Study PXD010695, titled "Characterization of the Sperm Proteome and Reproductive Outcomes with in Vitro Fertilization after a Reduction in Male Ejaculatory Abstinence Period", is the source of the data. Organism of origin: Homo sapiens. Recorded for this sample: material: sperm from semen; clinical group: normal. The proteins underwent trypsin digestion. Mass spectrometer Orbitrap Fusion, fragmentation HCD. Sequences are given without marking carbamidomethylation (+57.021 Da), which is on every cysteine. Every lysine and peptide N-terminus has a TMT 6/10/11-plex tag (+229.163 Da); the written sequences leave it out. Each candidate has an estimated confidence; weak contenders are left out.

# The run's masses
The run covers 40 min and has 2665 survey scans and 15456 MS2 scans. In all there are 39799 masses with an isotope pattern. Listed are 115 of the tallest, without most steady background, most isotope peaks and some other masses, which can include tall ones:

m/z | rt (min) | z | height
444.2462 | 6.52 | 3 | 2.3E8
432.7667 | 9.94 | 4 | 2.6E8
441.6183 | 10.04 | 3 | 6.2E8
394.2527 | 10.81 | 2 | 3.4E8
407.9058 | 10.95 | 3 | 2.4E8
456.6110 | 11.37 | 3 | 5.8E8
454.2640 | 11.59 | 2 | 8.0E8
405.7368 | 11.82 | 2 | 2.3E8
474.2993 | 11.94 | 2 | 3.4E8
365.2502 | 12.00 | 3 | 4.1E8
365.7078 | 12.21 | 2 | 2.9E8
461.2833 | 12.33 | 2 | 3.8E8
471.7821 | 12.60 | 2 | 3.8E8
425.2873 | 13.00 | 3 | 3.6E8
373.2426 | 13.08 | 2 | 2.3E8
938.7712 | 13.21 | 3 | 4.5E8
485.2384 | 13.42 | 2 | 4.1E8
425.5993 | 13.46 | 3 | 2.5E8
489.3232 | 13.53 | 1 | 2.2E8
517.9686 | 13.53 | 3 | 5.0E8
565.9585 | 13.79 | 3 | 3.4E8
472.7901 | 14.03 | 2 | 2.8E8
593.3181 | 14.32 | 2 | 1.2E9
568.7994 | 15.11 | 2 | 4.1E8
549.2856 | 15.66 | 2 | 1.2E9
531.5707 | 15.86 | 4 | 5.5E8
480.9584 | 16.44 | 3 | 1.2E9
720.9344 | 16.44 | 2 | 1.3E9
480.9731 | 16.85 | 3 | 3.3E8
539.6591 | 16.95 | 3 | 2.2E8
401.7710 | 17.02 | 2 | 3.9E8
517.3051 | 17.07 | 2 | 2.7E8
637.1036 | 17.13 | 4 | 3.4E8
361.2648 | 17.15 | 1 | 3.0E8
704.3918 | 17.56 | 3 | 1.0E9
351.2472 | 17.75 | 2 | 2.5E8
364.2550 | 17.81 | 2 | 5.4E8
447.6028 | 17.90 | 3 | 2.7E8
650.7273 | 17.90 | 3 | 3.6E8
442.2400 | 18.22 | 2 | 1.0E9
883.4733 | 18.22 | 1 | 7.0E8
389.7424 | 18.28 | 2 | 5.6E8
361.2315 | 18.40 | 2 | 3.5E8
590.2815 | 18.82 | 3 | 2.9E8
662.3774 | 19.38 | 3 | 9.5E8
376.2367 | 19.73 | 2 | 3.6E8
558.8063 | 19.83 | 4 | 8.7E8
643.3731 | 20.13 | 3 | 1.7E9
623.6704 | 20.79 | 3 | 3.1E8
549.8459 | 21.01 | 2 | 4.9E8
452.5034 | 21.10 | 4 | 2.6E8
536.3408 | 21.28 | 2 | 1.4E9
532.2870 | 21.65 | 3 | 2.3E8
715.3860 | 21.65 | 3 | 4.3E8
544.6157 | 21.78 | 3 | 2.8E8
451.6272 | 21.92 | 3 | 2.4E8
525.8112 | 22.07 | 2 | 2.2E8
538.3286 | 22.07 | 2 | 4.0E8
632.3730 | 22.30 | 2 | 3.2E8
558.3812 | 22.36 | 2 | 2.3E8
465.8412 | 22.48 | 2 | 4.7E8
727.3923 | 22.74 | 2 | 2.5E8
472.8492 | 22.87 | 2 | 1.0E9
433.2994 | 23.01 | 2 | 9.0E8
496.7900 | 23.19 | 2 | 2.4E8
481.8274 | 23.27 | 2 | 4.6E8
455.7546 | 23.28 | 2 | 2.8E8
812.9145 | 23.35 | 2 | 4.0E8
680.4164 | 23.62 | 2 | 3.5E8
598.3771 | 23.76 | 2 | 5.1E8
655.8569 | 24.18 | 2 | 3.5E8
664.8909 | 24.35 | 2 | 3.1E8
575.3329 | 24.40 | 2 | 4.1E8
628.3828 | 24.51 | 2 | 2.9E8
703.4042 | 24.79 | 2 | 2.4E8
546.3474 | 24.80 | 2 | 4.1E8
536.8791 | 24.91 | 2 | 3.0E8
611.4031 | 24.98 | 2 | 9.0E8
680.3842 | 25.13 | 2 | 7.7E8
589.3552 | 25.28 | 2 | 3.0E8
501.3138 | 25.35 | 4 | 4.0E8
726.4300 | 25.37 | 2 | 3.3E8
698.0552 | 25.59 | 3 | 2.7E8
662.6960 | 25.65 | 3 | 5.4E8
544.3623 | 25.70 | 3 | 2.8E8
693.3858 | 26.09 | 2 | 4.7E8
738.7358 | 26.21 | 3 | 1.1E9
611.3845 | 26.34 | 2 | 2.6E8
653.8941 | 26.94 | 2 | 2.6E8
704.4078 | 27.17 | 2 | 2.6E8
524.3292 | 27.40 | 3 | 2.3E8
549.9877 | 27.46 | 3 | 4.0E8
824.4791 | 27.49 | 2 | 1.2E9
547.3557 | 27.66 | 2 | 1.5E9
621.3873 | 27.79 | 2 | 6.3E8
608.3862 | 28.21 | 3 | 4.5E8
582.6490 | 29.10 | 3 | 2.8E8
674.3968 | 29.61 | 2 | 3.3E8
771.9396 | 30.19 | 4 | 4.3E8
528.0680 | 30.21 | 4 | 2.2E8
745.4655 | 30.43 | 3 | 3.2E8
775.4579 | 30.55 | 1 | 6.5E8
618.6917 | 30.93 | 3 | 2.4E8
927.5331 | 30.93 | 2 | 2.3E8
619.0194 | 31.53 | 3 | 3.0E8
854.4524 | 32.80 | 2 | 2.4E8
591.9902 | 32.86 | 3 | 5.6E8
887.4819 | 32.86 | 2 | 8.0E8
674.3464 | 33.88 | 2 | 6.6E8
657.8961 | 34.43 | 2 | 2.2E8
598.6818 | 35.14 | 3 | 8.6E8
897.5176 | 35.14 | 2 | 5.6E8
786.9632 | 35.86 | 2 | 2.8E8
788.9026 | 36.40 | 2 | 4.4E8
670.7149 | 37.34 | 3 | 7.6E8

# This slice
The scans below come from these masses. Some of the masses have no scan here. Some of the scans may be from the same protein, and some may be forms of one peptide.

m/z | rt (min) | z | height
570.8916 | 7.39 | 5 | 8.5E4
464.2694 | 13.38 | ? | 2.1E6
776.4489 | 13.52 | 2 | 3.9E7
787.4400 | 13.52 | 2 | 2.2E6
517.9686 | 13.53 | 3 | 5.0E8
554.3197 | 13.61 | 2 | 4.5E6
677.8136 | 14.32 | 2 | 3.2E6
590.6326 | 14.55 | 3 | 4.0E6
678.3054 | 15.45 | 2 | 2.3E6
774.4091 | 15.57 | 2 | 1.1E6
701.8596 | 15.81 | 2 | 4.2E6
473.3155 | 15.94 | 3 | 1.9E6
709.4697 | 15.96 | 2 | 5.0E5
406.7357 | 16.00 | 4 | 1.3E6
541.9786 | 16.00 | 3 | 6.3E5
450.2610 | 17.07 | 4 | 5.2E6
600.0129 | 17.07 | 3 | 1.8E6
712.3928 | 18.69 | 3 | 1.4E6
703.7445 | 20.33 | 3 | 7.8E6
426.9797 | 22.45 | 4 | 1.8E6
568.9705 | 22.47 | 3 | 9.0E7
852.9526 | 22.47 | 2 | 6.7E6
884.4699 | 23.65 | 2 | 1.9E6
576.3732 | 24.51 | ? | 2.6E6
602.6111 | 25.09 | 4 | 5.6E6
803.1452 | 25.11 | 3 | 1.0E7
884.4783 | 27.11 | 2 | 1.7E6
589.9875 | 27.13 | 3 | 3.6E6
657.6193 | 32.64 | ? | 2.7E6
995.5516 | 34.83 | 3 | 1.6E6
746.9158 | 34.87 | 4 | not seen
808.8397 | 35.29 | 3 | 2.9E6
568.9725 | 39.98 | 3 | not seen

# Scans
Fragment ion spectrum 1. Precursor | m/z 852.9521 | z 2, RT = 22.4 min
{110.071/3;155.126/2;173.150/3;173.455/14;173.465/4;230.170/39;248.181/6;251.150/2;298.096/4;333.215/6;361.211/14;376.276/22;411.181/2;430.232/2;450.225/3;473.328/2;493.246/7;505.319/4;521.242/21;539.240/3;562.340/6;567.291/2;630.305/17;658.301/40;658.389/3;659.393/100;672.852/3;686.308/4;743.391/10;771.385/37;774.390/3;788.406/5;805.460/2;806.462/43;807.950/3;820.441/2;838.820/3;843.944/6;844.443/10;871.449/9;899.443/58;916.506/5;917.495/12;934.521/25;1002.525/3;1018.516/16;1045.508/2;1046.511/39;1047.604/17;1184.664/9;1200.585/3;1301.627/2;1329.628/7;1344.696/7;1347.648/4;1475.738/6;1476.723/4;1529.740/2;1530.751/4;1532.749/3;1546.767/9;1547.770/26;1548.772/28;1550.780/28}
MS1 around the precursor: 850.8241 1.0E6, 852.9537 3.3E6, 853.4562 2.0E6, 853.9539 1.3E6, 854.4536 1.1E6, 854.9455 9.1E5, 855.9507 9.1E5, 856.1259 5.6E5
Best candidate: MCHLQFPGEK - high
Protein: Prostate and testis expressed protein 1 (PATE1, Q8WXA2)
Fragment assignments: y1 at 376.276, y2 at 505.319, y3 at 562.340, y4 at 659.393, y5 at 806.462, y6 at 934.521, y7 at 1047.604, y8 at 1184.664, y9 at 1344.696, y9²⁺ at 672.852, b1 at 361.211, b2 at 521.242, b3 at 658.301, b4 at 771.385, b5 at 899.443, b5²⁺ at 450.225, b6 at 1046.511, b8 at 1200.585, b9 at 1329.628, y6-H2O at 916.506, y6-NH3 at 917.495, a1 at 333.215, a2 at 493.246, a3 at 630.305, a4 at 743.391, a5 at 871.449, a6 at 1018.516, a9 at 1301.627, parent-H2O²⁺ at 843.944, parent-NH3²⁺ at 844.443, internal-HL at 251.150, internal-CH at 298.096, internal-CHL at 411.181, internal-CHLQ at 539.240, Imm-H at 110.071, intact tag at 230.170

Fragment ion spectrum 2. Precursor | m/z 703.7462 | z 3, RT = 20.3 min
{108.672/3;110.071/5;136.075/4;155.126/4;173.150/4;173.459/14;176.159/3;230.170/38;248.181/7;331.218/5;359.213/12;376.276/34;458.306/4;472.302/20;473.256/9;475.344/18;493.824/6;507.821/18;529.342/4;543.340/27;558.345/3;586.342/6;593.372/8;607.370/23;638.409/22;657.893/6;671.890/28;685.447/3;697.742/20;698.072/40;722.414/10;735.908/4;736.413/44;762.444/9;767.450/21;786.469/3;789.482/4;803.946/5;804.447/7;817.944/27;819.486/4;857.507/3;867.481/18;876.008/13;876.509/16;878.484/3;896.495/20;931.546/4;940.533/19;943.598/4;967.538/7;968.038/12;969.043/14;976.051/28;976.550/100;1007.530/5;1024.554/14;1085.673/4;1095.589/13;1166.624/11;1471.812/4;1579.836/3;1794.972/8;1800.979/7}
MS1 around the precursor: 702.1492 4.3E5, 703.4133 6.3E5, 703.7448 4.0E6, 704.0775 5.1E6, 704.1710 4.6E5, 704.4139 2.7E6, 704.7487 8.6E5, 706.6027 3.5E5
Best candidate: ENLKAAQEEYVK - high
Protein: Fructose-bisphosphate aldolase A (ALDOA, P04075)
Fragment assignments: y1 at 376.276, y2 at 475.344, y3 at 638.409, y4 at 767.450, y5 at 896.495, y6 at 1024.554, y7 at 1095.589, y8 at 1166.624, y9²⁺ at 762.444, y11²⁺ at 876.008, b1 at 359.213, b2 at 473.256, b3 at 586.342, b4 at 943.598, b4²⁺ at 472.302, b5²⁺ at 507.821, b6 at 1085.673, b6²⁺ at 543.340, b7²⁺ at 607.370, b8²⁺ at 671.890, b9 at 1471.812, b9²⁺ at 736.413, b10²⁺ at 817.944, b11²⁺ at 867.481, y5-H2O at 878.484, y6-NH3 at 1007.530, a1 at 331.218, a3 at 558.345, parent-H2O³⁺ at 697.742, parent-NH3³⁺ at 698.072, Imm-Y at 136.075, intact tag at 230.170, y11²⁺ 13C at 876.509

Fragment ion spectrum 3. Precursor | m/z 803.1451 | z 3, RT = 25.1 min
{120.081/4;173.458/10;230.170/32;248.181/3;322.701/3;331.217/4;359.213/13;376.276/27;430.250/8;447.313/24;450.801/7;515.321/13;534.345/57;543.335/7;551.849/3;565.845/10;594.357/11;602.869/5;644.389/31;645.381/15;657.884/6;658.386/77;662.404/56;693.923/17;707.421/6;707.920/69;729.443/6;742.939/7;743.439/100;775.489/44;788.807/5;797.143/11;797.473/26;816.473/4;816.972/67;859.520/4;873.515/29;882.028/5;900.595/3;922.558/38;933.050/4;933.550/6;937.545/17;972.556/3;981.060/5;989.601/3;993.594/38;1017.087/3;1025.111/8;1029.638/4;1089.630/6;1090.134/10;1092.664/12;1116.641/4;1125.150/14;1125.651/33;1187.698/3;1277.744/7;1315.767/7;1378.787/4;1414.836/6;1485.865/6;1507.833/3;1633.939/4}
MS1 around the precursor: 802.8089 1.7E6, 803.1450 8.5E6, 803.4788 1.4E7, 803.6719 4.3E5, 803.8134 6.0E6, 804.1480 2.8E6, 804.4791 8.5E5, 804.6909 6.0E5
Best candidate: EALKETGQVAFLQSAK - high
Protein: Tripartite motif-containing protein 42 (TRIM42, Q8IWZ5)
Fragment assignments: y1 at 376.276, y2 at 447.313, y3 at 534.345, y4 at 662.404, y5 at 775.489, y6 at 922.558, y7 at 993.594, y8 at 1092.664, y10 at 1277.744, y11 at 1378.787, y12 at 1507.833, y13²⁺ at 933.050, y14²⁺ at 989.601, y15²⁺ at 1025.111, b1 at 359.213, b2 at 430.250, b3 at 543.335, b4 at 900.595, b4²⁺ at 450.801, b5 at 1029.638, b5²⁺ at 515.321, b6²⁺ at 565.845, b7 at 1187.698, b7²⁺ at 594.357, b8 at 1315.767, b8²⁺ at 658.386, b9 at 1414.836, b9²⁺ at 707.920, b10 at 1485.865, b10²⁺ at 743.439, b11²⁺ at 816.972, b12²⁺ at 873.515, b13²⁺ at 937.545, b14²⁺ at 981.060, y4-H2O at 644.389, y4-NH3 at 645.381, y4-H2O²⁺ at 322.701, b14-NH3²⁺ at 972.556, a1 at 331.217, parent-H2O³⁺ at 797.143, parent-NH3³⁺ at 797.473, Imm-F at 120.081, intact tag at 230.170, y13²⁺ 13C at 933.550

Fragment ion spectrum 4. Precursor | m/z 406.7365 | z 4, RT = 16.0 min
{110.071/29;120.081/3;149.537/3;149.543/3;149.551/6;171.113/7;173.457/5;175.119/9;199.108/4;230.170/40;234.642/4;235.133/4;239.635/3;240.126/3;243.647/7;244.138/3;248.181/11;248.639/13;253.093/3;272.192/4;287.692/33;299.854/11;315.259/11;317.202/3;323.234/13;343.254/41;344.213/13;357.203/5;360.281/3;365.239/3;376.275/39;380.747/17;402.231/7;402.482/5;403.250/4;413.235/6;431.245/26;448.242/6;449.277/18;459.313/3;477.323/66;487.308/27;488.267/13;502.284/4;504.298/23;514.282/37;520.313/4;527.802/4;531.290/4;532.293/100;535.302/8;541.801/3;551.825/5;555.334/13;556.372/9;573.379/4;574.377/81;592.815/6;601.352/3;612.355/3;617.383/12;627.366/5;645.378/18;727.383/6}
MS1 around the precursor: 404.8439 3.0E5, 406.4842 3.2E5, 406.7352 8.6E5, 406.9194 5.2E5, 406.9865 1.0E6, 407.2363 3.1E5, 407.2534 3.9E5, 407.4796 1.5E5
Best candidate: LPDGDHDLKR - high
Protein: Fructose-bisphosphate aldolase A (ALDOA, P04075) (or a close relative)
Fragment assignments: y1 at 175.119, y3²⁺ at 323.234, y4²⁺ at 380.747, y5²⁺ at 449.277, y5³⁺ at 299.854, y7²⁺ at 535.302, y7³⁺ at 357.203, y8²⁺ at 592.815, b1 at 343.254, b3 at 555.334, b4 at 612.355, b5 at 727.383, a1 at 315.259, parent-H2O⁴⁺ at 402.231, parent-NH3⁴⁺ at 402.482, Imm-H at 110.071, intact tag at 230.170

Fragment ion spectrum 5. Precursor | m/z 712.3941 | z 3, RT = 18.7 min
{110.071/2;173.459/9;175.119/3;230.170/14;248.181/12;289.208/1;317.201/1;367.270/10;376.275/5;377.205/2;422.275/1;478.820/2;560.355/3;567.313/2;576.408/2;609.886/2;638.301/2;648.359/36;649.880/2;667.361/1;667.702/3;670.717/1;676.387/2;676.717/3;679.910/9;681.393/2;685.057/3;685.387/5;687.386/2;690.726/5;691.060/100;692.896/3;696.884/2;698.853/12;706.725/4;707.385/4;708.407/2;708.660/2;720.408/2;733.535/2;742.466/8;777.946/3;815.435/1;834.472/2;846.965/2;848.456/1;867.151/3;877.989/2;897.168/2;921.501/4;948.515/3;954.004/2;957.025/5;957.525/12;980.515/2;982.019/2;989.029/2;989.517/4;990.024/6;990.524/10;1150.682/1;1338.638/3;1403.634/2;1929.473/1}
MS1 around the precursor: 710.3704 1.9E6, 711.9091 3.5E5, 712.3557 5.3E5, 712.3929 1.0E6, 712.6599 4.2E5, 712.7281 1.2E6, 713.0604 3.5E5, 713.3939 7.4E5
Best candidate: SSSM[Oxidation]LSFSNTDKK - fairly high
Protein: Tripartite motif-containing protein 42 (TRIM42, Q8IWZ5)
Fragment assignments: y1 at 376.275, y2 at 733.535, y2²⁺ at 367.270, y6 at 1150.682, y8²⁺ at 692.896, b1 at 317.201, b4 at 638.301, b5-CH4SO at 687.386, b11-CH4SO at 1338.638, a1 at 289.208, parent-CH4SO³⁺ at 691.060, intact tag at 230.170

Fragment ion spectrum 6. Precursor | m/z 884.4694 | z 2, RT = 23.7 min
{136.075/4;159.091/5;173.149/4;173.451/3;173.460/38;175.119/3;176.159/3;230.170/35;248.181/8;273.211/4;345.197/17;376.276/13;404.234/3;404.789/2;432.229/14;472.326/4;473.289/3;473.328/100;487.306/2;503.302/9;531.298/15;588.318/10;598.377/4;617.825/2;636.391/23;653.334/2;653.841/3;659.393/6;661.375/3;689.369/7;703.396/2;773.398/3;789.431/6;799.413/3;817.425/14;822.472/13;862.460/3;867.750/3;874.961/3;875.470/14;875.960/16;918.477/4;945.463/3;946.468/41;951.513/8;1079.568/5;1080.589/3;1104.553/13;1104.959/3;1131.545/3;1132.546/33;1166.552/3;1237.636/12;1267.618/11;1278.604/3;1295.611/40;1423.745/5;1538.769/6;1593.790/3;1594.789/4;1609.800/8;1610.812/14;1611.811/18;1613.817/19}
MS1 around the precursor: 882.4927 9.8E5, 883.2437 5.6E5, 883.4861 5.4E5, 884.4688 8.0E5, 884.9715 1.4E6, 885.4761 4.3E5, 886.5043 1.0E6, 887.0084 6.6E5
Best candidate: DSVGTQEWYPK - high
Protein: Beta-defensin 112 (DEFB112, Q30KQ8)
Fragment assignments: y1 at 376.276, y2 at 473.328, y3 at 636.391, y4 at 822.472, y5 at 951.513, y6 at 1079.568, y8 at 1237.636, y10 at 1423.745, b1 at 345.197, b2 at 432.229, b3 at 531.298, b4 at 588.318, b5 at 689.369, b6 at 817.425, b7 at 946.468, b8 at 1132.546, b9 at 1295.611, b6-H2O at 799.413, a2 at 404.234, a3 at 503.302, a5 at 661.375, a6 at 789.431, a7 at 918.477, a8 at 1104.553, a9 at 1267.618, parent-H2O²⁺ at 875.470, parent-NH3²⁺ at 875.960, Imm-Y at 136.075, Imm-W at 159.091, intact tag at 230.170

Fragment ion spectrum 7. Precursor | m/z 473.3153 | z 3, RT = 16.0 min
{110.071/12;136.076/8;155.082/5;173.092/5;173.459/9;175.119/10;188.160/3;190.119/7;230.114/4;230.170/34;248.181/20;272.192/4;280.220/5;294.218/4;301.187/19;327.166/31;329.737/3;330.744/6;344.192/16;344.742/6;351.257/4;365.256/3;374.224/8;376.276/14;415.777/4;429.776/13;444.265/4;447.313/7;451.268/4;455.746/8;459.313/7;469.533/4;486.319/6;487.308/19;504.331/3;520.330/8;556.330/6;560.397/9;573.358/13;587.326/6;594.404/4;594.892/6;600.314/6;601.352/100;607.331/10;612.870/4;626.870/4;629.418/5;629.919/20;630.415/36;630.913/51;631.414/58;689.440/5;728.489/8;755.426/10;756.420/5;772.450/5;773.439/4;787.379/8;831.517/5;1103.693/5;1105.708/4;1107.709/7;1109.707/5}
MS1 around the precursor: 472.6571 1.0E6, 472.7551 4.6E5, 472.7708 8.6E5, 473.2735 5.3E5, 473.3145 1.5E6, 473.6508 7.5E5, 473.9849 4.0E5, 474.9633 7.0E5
Best candidate: KAAELAK - fairly high
Protein: NADH dehydrogenase [ubiquinone] 1 beta subcomplex subunit 7 (NDUFB7, P17568)
Fragment assignments: y1 at 376.276, y2 at 447.313, y3 at 560.397, y4 at 689.440, y6 at 831.517, b1²⁺ at 294.218, b2²⁺ at 329.737, b3²⁺ at 365.256, b4²⁺ at 429.776, b5²⁺ at 486.319, y3-NH3²⁺ at 272.192, intact tag at 230.170

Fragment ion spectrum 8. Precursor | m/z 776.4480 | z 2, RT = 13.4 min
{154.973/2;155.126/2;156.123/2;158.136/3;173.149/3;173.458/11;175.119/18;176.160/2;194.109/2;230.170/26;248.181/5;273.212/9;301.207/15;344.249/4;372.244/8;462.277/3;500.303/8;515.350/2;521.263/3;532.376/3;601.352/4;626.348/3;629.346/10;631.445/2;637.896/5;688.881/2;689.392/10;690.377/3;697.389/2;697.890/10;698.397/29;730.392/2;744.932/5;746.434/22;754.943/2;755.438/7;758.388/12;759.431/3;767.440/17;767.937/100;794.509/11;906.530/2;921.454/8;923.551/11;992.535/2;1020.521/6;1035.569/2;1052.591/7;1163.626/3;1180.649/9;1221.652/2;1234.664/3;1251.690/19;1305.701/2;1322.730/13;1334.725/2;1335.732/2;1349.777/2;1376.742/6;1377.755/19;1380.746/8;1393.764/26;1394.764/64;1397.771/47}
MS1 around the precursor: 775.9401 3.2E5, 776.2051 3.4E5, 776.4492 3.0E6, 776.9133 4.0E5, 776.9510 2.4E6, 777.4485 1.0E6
Best candidate: AAQEEYVKR - high
Protein: Fructose-bisphosphate aldolase A (ALDOA, P04075)
Fragment assignments: y1 at 175.119, y2 at 532.376, y3 at 631.445, y4 at 794.509, y5 at 923.551, y5²⁺ at 462.277, y6 at 1052.591, y7 at 1180.649, y8 at 1251.690, y8²⁺ at 626.348, b1 at 301.207, b2 at 372.244, b3 at 500.303, b4 at 629.346, b5 at 758.388, b6 at 921.454, b7 at 1020.521, b8²⁺ at 689.392, y2-NH3 at 515.350, y5-NH3 at 906.530, y6-NH3 at 1035.569, y7-NH3 at 1163.626, y8-NH3 at 1234.664, a1 at 273.212, a2 at 344.249, a4 at 601.352, a5 at 730.392, parent-H2O²⁺ at 767.440, parent-NH3²⁺ at 767.937, intact tag at 230.170

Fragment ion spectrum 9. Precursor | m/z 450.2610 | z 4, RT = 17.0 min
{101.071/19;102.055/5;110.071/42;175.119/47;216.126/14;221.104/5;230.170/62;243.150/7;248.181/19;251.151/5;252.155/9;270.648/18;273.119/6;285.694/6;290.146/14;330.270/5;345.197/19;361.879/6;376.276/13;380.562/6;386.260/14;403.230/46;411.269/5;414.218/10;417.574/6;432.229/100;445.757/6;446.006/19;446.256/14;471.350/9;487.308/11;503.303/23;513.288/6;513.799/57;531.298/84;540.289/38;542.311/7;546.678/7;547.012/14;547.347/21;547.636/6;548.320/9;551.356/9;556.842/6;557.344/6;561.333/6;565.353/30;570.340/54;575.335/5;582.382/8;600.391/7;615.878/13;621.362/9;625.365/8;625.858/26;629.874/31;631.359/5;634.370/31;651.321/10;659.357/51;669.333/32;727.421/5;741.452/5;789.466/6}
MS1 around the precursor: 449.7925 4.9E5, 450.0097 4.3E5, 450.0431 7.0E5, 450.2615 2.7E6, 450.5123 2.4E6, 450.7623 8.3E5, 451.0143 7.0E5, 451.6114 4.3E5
Best candidate: DSVQLKEHLDR - high
Protein: Protein Niban 1 (NIBAN1, Q9BZQ8)
Fragment assignments: y1 at 175.119, y2 at 290.146, y3 at 403.230, y4 at 540.289, y4²⁺ at 270.648, y5 at 669.333, y6²⁺ at 513.799, y7²⁺ at 570.340, y7³⁺ at 380.562, y8²⁺ at 634.370, y10²⁺ at 727.421, b1 at 345.197, b2 at 432.229, b3 at 531.298, b4 at 659.357, b6²⁺ at 565.353, b7²⁺ at 629.874, y2-NH3 at 273.119, y5-H2O at 651.321, y7-H2O²⁺ at 561.333, y8-H2O²⁺ at 625.365, y8-NH3²⁺ at 625.858, b2-H2O at 414.218, b3-H2O at 513.288, b6-NH3²⁺ at 556.842, b7-NH3²⁺ at 621.362, a3 at 503.303, a4 at 631.359, parent-H2O⁴⁺ at 445.757, parent-NH3⁴⁺ at 446.006, internal-HL at 251.151, internal-LK at 471.350, internal-KE at 487.308, internal-LKE-H2O at 582.382, internal-LKE at 600.391, Imm-Q at 101.071, Imm-E at 102.055, Imm-H at 110.071, intact tag at 230.170, parent-NH3⁴⁺ 13C at 446.256, b6-NH3²⁺ 13C at 557.344

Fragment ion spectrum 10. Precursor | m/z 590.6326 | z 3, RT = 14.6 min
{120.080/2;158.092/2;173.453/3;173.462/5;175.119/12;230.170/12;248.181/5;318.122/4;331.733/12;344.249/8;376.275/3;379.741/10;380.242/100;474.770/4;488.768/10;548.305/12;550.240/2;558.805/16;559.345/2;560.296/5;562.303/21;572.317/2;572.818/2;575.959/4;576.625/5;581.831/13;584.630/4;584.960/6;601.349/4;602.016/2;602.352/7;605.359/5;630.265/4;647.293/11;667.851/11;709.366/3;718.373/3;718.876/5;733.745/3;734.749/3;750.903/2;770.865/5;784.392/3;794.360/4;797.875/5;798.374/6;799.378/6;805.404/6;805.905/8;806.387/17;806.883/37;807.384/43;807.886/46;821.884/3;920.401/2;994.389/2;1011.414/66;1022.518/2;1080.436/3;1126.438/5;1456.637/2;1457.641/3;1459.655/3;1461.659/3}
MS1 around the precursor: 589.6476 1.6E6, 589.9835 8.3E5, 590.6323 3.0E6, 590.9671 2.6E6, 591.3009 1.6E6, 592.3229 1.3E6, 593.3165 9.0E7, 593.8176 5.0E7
Best candidate: GKN[Deamidated]GCFPNTCR - high
Protein: Serine/threonine-protein phosphatase with EF-hands 1 (PPEF1, O14829)
Fragment assignments: y1 at 175.119, y4 at 550.240, y5 at 647.293, y6 at 794.360, y8 at 1011.414, y9 at 1126.438, b3²⁺ at 380.242, b5²⁺ at 488.768, b6²⁺ at 562.303, b8²⁺ at 667.851, b9²⁺ at 718.373, y1-NH3 at 158.092, y2-NH3 at 318.122, y5-NH3 at 630.265, y8-NH3 at 994.389, b9-H2O²⁺ at 709.366, parent-H2O³⁺ at 584.630, parent-NH3³⁺ at 584.960, Imm-F at 120.080, intact tag at 230.170, b9²⁺ 13C at 718.876

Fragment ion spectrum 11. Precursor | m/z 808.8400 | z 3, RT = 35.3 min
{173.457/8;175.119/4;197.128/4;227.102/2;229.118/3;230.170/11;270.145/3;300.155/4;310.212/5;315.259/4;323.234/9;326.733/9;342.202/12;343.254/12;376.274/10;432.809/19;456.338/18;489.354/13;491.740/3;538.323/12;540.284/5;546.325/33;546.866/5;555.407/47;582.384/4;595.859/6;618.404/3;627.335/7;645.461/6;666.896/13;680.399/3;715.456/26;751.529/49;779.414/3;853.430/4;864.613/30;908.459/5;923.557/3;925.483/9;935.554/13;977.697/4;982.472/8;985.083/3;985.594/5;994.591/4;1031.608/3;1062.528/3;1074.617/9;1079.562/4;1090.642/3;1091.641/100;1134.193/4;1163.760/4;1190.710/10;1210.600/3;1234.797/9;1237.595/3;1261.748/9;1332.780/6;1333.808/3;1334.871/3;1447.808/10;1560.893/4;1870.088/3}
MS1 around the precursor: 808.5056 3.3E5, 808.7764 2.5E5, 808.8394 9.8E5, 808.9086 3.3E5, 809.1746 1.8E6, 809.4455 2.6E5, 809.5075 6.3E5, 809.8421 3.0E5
Best candidate: LIVPVLLDAAVPAYDKIR - high
Protein: Syntaxin-binding protein 2 (STXBP2, Q15833)
Fragment assignments: y1 at 175.119, y3 at 645.461, y3²⁺ at 323.234, y5 at 923.557, y6 at 994.591, y7 at 1091.641, y7²⁺ at 546.325, y8 at 1190.710, y8²⁺ at 595.859, y9 at 1261.748, y10 at 1332.780, y10²⁺ at 666.896, y11 at 1447.808, y12 at 1560.893, y15 at 1870.088, y15²⁺ at 935.554, y16²⁺ at 985.083, b1 at 343.254, b2 at 456.338, b3 at 555.407, b5 at 751.529, b6 at 864.613, b7 at 977.697, b9 at 1163.760, b10 at 1234.797, y7-NH3 at 1074.617, a1 at 315.259, internal-VP at 197.128, internal-LD at 229.118, internal-LDA at 300.155, internal-IVP at 310.212, internal-LLD at 342.202, internal-PVLLD at 538.323, intact tag at 230.170, y16²⁺ 13C at 985.594

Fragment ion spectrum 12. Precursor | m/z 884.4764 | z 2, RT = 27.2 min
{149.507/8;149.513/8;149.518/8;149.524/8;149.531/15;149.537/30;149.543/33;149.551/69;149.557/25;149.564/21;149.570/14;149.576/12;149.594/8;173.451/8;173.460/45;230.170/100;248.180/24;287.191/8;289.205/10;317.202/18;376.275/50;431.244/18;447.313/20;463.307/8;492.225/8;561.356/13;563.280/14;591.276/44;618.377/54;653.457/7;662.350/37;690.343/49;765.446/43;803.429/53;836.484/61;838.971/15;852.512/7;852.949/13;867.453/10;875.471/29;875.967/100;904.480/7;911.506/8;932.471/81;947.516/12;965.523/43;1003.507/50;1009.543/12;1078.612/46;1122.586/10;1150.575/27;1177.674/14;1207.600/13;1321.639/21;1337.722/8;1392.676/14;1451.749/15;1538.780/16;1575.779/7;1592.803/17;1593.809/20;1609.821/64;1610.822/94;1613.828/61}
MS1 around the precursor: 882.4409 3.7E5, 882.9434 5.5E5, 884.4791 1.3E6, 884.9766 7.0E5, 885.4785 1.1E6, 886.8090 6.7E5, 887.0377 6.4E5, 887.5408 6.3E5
Best candidate: SNCVLEAFGNAK - high
Protein: Unconventional myosin-Id (MYO1D, O94832)
Fragment assignments: y1 at 376.275, y2 at 447.313, y3 at 561.356, y4 at 618.377, y5 at 765.446, y6 at 836.484, y7 at 965.523, y8 at 1078.612, y9 at 1177.674, y11 at 1451.749, b1 at 317.202, b2 at 431.244, b3 at 591.276, b4 at 690.343, b5 at 803.429, b6 at 932.471, b7 at 1003.507, b8 at 1150.575, b9 at 1207.600, b10 at 1321.639, b11 at 1392.676, y7-H2O at 947.516, a1 at 289.205, a3 at 563.280, a4 at 662.350, a6 at 904.480, a8 at 1122.586, parent-H2O²⁺ at 875.471, parent-NH3²⁺ at 875.967, intact tag at 230.170

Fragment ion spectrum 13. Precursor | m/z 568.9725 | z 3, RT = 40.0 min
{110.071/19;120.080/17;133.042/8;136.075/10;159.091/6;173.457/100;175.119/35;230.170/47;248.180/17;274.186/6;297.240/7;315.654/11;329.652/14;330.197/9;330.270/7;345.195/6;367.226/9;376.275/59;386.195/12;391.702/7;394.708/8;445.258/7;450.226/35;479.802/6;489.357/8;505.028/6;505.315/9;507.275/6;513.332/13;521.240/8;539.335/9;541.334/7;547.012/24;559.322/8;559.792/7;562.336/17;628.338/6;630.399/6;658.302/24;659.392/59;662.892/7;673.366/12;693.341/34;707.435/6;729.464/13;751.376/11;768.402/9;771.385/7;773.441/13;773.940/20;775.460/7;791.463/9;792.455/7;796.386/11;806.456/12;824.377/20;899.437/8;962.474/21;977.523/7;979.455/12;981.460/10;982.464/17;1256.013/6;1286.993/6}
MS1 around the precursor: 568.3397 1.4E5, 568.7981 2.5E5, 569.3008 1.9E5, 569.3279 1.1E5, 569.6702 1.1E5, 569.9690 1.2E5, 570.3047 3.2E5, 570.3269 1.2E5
The same neutral mass as scan 1, in a different charge state, but 18 min later. Recurring here: that scan's b4, b5, b5²⁺, y1, y2, y3, y4 and y5.
Best candidate: MCHLQFPGEK - high
Protein: Prostate and testis expressed protein 1 (PATE1, Q8WXA2)
Fragment assignments: y1 at 376.275, y2 at 505.315, y3 at 562.336, y4 at 659.392, y4²⁺ at 330.197, y5 at 806.456, b2 at 521.240, b3 at 658.302, b3²⁺ at 329.652, b4 at 771.385, b4²⁺ at 386.195, b5 at 899.437, b5²⁺ at 450.226, Imm-H at 110.071, Imm-F at 120.080, Imm-C(cam) at 133.042, intact tag at 230.170

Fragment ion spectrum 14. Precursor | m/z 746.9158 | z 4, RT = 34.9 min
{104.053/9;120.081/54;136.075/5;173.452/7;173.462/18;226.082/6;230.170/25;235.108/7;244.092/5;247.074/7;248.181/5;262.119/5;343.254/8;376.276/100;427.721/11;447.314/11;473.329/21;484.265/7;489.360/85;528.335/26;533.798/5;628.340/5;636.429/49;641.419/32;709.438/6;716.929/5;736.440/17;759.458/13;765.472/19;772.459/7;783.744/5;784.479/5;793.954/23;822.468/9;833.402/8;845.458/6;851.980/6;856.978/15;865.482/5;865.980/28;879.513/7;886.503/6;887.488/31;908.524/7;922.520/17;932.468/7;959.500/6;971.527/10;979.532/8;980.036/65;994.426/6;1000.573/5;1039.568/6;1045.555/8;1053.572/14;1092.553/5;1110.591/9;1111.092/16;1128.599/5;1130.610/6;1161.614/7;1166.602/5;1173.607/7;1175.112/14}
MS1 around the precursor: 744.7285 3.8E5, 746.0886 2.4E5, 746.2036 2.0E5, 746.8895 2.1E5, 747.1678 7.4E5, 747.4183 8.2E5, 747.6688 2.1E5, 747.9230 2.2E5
Best candidate: LANIMDLNKDGSIDFNEFLK - high
Protein: Serine/threonine-protein phosphatase with EF-hands 1 (PPEF1, O14829)
Fragment assignments: y1 at 376.276, y2 at 489.360, y3 at 636.429, y4 at 765.472, y5 at 879.513, b1 at 343.254, b3 at 528.335, b4 at 641.419, b5 at 772.459, b6 at 887.488, b7 at 1000.573, b9²⁺ at 736.440, b10²⁺ at 793.954, b11²⁺ at 822.468, b12²⁺ at 865.980, b13²⁺ at 922.520, b14²⁺ at 980.036, b15²⁺ at 1053.572, b16²⁺ at 1110.591, b17²⁺ at 1175.112, b12-H2O²⁺ at 856.978, b14-NH3²⁺ at 971.527, b17-NH3²⁺ at 1166.602, internal-NE-H2O at 226.082, internal-NE at 244.092, internal-MD at 247.074, internal-FN at 262.119, Imm-M at 104.053, Imm-F at 120.081, intact tag at 230.170, b16²⁺ 13C at 1111.092

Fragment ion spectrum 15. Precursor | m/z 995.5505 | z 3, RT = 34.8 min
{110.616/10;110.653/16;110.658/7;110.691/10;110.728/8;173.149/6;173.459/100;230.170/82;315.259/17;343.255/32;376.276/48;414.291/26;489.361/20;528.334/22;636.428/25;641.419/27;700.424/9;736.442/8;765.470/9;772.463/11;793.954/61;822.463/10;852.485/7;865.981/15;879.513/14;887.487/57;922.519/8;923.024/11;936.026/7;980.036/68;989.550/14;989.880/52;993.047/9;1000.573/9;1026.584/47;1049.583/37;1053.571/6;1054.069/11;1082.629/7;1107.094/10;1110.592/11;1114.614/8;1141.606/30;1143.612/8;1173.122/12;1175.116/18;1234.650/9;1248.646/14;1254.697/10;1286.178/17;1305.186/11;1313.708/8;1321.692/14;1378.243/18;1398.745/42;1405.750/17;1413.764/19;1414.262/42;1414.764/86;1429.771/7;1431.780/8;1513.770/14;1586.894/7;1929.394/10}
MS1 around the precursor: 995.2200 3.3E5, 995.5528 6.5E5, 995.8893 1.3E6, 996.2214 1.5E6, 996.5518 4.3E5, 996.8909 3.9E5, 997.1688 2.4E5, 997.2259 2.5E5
The same neutral mass as scan 14, in a different charge state and at about the same time. Shared peaks include that scan's b15²⁺, b16²⁺, b17²⁺, y1, y2, y3, y4 and y5.
Best candidate: LANIMDLNKDGSIDFNEFLK - high
Protein: Serine/threonine-protein phosphatase with EF-hands 1 (PPEF1, O14829)
Fragment assignments: y1 at 376.276, y2 at 489.361, y3 at 636.428, y4 at 765.470, y5 at 879.513, y6 at 1026.584, y7 at 1141.606, y8 at 1254.697, y10 at 1398.745, y11 at 1513.770, y12²⁺ at 936.026, y13²⁺ at 993.047, y14²⁺ at 1049.583, y15²⁺ at 1107.094, y18²⁺ at 1286.178, y19²⁺ at 1321.692, b1 at 343.255, b2 at 414.291, b3 at 528.334, b4 at 641.419, b5 at 772.463, b6 at 887.487, b7 at 1000.573, b8 at 1114.614, b9²⁺ at 736.442, b10 at 1586.894, b10²⁺ at 793.954, b11²⁺ at 822.463, b12²⁺ at 865.981, b13²⁺ at 922.519, b14²⁺ at 980.036, b15²⁺ at 1053.571, b16²⁺ at 1110.592, b17²⁺ at 1175.116, b18²⁺ at 1248.646, b19²⁺ at 1305.186, a1 at 315.259, parent-H2O³⁺ at 989.550, parent-NH3³⁺ at 989.880, internal-DLNK at 700.424, intact tag at 230.170, b13²⁺ 13C at 923.024, b15²⁺ 13C at 1054.069

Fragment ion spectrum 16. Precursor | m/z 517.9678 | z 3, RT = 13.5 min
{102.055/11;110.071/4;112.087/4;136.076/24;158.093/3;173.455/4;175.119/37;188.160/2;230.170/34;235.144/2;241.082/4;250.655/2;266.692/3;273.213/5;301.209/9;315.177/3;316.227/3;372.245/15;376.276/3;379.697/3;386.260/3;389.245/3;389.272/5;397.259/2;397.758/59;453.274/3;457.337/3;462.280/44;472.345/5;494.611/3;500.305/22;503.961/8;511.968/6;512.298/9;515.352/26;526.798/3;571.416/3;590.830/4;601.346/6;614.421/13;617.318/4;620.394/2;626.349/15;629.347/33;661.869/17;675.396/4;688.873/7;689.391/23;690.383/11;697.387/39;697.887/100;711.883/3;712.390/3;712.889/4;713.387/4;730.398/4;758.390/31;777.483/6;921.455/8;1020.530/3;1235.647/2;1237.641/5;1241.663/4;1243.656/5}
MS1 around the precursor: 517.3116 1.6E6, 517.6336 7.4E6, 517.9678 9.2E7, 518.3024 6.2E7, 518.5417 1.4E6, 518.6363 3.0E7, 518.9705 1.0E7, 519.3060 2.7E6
The same neutral mass as scan 8, at another charge and at about the same time. The peaks in common include that scan's b4, b5, b6, b7, b8²⁺, y1, y5²⁺ and y8²⁺.
Best candidate: AAQEEYVKR - high
Protein: Fructose-bisphosphate aldolase A (ALDOA, P04075)
Fragment assignments: y1 at 175.119, y2²⁺ at 266.692, y3²⁺ at 316.227, y4²⁺ at 397.758, y5²⁺ at 462.280, y6²⁺ at 526.798, y7²⁺ at 590.830, y8²⁺ at 626.349, b1 at 301.209, b2 at 372.245, b3 at 500.305, b4 at 629.347, b5 at 758.390, b6 at 921.455, b7 at 1020.530, b8²⁺ at 689.391, y1-NH3 at 158.093, y2-NH3 at 515.352, y3-NH3 at 614.421, y4-NH3 at 777.483, y4-NH3²⁺ at 389.245, y5-H2O²⁺ at 453.274, a1 at 273.213, a5 at 730.398, parent-H2O³⁺ at 511.968, parent-NH3³⁺ at 512.298, internal-VK at 457.337, internal-YVK at 620.394, Imm-E at 102.055, Imm-R-NH3 at 112.087, Imm-Y at 136.076, intact tag at 230.170

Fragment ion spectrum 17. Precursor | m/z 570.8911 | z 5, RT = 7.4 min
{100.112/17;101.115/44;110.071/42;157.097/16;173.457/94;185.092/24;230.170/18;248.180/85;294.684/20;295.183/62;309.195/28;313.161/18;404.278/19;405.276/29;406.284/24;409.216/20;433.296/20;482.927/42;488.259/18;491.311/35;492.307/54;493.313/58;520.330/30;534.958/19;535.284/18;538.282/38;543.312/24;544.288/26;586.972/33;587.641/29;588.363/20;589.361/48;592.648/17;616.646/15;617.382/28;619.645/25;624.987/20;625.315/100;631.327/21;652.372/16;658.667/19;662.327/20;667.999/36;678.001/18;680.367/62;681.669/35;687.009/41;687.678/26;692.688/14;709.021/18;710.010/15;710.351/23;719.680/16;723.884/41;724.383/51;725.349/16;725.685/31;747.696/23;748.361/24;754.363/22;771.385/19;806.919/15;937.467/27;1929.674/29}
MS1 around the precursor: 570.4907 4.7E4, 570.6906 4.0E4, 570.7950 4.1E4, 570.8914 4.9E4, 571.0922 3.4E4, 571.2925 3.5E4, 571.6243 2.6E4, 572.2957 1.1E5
Best candidate: none found

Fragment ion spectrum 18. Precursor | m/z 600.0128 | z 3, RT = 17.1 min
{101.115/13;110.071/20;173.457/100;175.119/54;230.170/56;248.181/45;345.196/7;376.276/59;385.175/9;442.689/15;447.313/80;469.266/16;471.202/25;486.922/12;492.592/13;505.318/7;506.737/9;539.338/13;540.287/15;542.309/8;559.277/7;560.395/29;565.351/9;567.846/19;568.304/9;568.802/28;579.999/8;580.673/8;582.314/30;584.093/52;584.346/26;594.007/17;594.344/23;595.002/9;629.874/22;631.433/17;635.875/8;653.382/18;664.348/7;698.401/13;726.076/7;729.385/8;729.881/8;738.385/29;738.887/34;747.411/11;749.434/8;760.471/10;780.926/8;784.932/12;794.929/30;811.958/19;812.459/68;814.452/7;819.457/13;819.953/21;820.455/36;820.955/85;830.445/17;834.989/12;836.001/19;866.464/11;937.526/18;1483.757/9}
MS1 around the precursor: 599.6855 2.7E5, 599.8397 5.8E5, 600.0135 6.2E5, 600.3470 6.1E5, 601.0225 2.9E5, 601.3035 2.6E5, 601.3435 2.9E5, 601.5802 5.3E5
Same neutral mass as scan 9, at another charge and at about the same time. The peaks in common include that scan's b1, b6²⁺, b7²⁺, y1 and y4.
Best candidate: DSVQLKEHLDR - fairly high
Protein: Protein Niban 1 (NIBAN1, Q9BZQ8)
Fragment assignments: y1 at 175.119, y4 at 540.287, b1 at 345.196, b6²⁺ at 565.351, b7²⁺ at 629.874, b8²⁺ at 698.401, b10²⁺ at 812.459, parent-H2O³⁺ at 594.007, Imm-H at 110.071, intact tag at 230.170, parent-H2O³⁺ 13C at 594.344

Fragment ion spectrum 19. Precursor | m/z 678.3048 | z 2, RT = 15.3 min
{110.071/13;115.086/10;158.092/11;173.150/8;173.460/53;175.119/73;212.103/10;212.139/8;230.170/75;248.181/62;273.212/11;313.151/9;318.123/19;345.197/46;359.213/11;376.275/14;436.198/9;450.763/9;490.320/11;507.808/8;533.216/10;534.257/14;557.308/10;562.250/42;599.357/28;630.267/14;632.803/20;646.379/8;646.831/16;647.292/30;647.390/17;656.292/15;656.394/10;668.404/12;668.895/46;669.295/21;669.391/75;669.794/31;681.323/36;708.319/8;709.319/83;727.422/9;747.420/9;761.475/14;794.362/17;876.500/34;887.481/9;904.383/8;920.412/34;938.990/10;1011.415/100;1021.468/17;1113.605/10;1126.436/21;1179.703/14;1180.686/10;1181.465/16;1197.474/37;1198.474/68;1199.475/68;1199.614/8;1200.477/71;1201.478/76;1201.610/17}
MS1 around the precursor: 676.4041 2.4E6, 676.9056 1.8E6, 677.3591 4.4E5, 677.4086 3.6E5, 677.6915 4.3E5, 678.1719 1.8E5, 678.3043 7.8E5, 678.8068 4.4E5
Relative to scan 10, the neutral mass is about 414.28 Da lighter. The peaks in common include scan 10's y1, y5, y6 and y8.
Best candidate: N[Deamidated]GCFPNTCR - high
Protein: Serine/threonine-protein phosphatase with EF-hands 1 (PPEF1, O14829)
Fragment assignments: y1 at 175.119, y3 at 436.198, y5 at 647.292, y6 at 794.362, y8 at 1011.415, b1 at 345.197, b3 at 562.250, b4 at 709.319, b6 at 920.412, b7 at 1021.468, y1-NH3 at 158.092, y2-NH3 at 318.123, y4-NH3 at 533.216, y5-NH3 at 630.267, a3 at 534.257, a4 at 681.323, parent-H2O²⁺ at 669.295, parent-NH3²⁺ at 669.794, internal-PNT at 313.151, intact tag at 230.170

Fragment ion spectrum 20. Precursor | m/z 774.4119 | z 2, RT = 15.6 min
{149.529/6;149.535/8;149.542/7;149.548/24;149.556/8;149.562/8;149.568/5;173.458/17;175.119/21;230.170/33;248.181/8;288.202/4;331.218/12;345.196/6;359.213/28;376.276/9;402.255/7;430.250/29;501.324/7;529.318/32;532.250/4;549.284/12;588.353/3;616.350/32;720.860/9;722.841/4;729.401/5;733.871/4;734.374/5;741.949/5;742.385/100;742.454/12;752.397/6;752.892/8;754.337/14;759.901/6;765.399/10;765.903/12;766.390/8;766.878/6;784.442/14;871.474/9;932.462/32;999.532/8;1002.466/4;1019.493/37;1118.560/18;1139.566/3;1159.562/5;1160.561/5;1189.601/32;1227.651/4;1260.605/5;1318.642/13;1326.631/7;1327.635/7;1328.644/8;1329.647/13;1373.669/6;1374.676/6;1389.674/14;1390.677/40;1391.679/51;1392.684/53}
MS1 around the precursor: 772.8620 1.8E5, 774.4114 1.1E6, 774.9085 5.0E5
Best candidate: EAVSPASQCTLR - fairly high
Protein: CEP295 N-terminal-like protein (CEP295NL, Q96MC4)
Fragment assignments: y1 at 175.119, y2 at 288.202, y4 at 549.284, y8 at 932.462, y9 at 1019.493, y10 at 1118.560, y11 at 1189.601, b1 at 359.213, b2 at 430.250, b3 at 529.318, b4 at 616.350, b6 at 784.442, b7 at 871.474, b8 at 999.532, b9 at 1159.562, b10 at 1260.605, y4-NH3 at 532.250, y9-NH3 at 1002.466, a1 at 331.218, a2 at 402.255, a3 at 501.324, a4 at 588.353, parent-H2O²⁺ at 765.399, intact tag at 230.170, parent-H2O²⁺ 13C at 765.903, b9 13C at 1160.561

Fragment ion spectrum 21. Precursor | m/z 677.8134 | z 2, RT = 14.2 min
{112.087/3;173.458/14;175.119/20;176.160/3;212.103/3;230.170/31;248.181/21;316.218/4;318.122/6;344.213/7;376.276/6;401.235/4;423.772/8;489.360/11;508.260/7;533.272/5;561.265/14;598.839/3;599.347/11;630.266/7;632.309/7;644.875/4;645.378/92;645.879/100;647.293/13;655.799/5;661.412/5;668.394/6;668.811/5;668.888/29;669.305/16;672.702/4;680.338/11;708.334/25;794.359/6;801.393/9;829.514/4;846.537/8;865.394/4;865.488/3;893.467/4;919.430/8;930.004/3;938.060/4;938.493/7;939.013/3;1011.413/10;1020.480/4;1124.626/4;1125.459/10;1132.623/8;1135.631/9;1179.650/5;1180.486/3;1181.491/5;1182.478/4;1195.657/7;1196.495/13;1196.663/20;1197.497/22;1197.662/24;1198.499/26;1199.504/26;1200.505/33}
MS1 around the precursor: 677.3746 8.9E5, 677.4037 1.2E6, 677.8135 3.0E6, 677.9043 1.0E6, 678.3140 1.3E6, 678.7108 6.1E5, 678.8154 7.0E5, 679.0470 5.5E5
Against scan 19, this peptide measures about 0.98 Da lighter. The peaks in common include that scan's y1, y5, y6 and y8. Moved by the same mass: scan 19's b1 to 344.213, b3 to 561.265, b4 to 708.334, b6 to 919.430, b7 to 1020.480.
Best candidate: NGCFPNTCR - high
Protein: Serine/threonine-protein phosphatase with EF-hands 1 (PPEF1, O14829)
Fragment assignments: y1 at 175.119, y5 at 647.293, y6 at 794.359, y8 at 1011.413, b1 at 344.213, b2 at 401.235, b3 at 561.265, b4 at 708.334, b6 at 919.430, b7 at 1020.480, y2-NH3 at 318.122, y5-NH3 at 630.266, a1 at 316.218, a3 at 533.272, a4 at 680.338, parent-H2O²⁺ at 668.811, parent-NH3²⁺ at 669.305, Imm-R-NH3 at 112.087, intact tag at 230.170

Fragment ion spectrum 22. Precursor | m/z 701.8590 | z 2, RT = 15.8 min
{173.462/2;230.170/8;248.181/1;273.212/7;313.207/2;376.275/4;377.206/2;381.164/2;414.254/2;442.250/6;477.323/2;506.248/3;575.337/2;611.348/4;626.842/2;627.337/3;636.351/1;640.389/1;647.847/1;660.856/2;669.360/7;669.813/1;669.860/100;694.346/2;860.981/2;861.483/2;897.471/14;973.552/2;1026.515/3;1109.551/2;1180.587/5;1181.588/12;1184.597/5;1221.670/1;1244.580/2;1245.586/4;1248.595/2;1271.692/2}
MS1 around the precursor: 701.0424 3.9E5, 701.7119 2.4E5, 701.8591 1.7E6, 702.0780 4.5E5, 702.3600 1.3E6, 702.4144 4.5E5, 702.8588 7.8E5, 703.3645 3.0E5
Best candidate: M[Oxidation]EPCYTK - fairly high
Protein: Protein Niban 1 (NIBAN1, Q9BZQ8)
Fragment assignments: y1 at 376.275, y2 at 477.323, y3 at 640.389, y5 at 897.471, y6 at 1026.515, b1 at 377.206, b2 at 506.248, b2-CH4SO at 442.250, parent-CH4SO²⁺ at 669.860, intact tag at 230.170

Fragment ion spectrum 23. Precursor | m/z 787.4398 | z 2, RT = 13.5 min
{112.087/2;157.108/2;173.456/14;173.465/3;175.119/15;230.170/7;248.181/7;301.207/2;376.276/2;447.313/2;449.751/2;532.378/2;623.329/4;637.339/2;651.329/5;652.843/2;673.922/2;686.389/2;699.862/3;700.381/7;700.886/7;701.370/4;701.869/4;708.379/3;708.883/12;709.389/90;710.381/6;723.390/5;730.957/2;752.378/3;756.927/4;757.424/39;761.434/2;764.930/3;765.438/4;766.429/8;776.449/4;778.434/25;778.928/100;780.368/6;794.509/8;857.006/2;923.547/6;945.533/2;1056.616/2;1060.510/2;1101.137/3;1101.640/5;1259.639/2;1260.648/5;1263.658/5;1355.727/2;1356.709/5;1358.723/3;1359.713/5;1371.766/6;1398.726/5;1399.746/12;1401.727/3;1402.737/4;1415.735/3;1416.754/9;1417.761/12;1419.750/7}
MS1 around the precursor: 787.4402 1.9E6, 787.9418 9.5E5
Relative to scan 16, the neutral mass is about 21.98 Da heavier. Recurring here: scan 16's b1 and y1. Shifted by that mass, divided by the ion's charge: scan 16's b4 to 651.329, b5 to 780.368, b8²⁺ to 700.381, y8²⁺ to 637.339.
Best candidate: AAQEEYVKR and a sodium ion in place of a proton (+21.982 Da), position not fixed by the fragments - fairly high
Protein: Fructose-bisphosphate aldolase A (ALDOA, P04075)
Fragment assignments: y1 at 175.119, y2 at 532.378, y4 at 794.509, y5 at 923.547, y8²⁺ at 637.339, b1 at 301.207, b4 at 651.329, b5 at 780.368, b8 at 1399.746, b8²⁺ at 700.381, y1-H2O at 157.108, a4 at 623.329, a5 at 752.378, a8 at 1371.766, parent-H2O²⁺ at 778.434, parent-NH3²⁺ at 778.928, Imm-R-NH3 at 112.087, intact tag at 230.170, b8²⁺ 13C at 700.886

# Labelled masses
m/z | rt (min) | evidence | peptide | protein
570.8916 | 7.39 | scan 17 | unknown | -
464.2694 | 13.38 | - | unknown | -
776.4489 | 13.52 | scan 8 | AAQEEYVKR | ALDOA
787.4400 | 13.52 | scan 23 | AAQEEYVKR and a sodium ion in place of a proton (+21.982 Da), position not fixed by the fragments | ALDOA
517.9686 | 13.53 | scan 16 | AAQEEYVKR | ALDOA
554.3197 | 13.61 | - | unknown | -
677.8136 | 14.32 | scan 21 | NGCFPNTCR | PPEF1
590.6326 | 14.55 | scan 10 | GKN[Deamidated]GCFPNTCR | PPEF1
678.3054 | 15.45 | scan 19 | N[Deamidated]GCFPNTCR | PPEF1
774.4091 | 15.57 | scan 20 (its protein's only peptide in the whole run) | EAVSPASQCTLR | CEP295NL (rests on one peptide)
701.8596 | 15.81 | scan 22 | M[Oxidation]EPCYTK | NIBAN1
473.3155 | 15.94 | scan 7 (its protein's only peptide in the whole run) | KAAELAK | NDUFB7 (rests on one peptide)
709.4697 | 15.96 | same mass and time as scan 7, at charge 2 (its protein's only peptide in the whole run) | KAAELAK | NDUFB7 (rests on one peptide)
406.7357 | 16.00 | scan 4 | LPDGDHDLKR | ALDOA (or a close relative)
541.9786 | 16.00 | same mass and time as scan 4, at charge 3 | LPDGDHDLKR | ALDOA (or a close relative)
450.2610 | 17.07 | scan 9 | DSVQLKEHLDR | NIBAN1
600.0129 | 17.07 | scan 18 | DSVQLKEHLDR | NIBAN1
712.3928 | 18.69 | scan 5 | SSSM[Oxidation]LSFSNTDKK | TRIM42
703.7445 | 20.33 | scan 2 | ENLKAAQEEYVK | ALDOA
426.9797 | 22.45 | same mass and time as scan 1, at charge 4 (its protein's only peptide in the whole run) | MCHLQFPGEK | PATE1 (rests on one peptide)
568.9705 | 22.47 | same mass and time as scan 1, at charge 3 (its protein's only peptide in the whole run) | MCHLQFPGEK | PATE1 (rests on one peptide)
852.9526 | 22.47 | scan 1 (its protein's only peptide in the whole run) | MCHLQFPGEK | PATE1 (rests on one peptide)
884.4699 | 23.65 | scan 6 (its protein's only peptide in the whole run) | DSVGTQEWYPK | DEFB112 (rests on one peptide)
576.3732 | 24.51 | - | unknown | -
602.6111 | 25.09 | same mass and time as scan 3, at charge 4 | EALKETGQVAFLQSAK | TRIM42
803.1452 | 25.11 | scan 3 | EALKETGQVAFLQSAK | TRIM42
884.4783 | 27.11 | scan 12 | SNCVLEAFGNAK | MYO1D
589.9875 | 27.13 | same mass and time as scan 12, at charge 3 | SNCVLEAFGNAK | MYO1D
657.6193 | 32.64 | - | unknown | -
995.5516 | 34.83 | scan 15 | LANIMDLNKDGSIDFNEFLK | PPEF1
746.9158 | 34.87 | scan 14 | LANIMDLNKDGSIDFNEFLK | PPEF1
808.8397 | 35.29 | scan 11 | LIVPVLLDAAVPAYDKIR | STXBP2
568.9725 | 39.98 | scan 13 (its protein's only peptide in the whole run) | MCHLQFPGEK | PATE1 (rests on one peptide)

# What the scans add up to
- Scans 2, 4, 8, 16 and 23: 3 peptides of Fructose-bisphosphate aldolase A (ALDOA, P04075). These scans cover residues 192-201 and 319-331 of its 364 residues. 1 of the peptides could also come from a close relative.
- Scans 3 and 5: 2 peptides of Tripartite motif-containing protein 42 (TRIM42, Q8IWZ5). These scans cover residues 432-447 and 536-548 of its 723 residues.
- Scans 9, 18 and 22: 2 peptides of Protein Niban 1 (NIBAN1, Q9BZQ8). These scans cover residues 385-395 and 406-412 of its 928 residues.
- Scans 10, 14, 15, 19 and 21: 3 peptides of Serine/threonine-protein phosphatase with EF-hands 1 (PPEF1, O14829). These scans cover residues 366-376 and 614-633 of its 653 residues.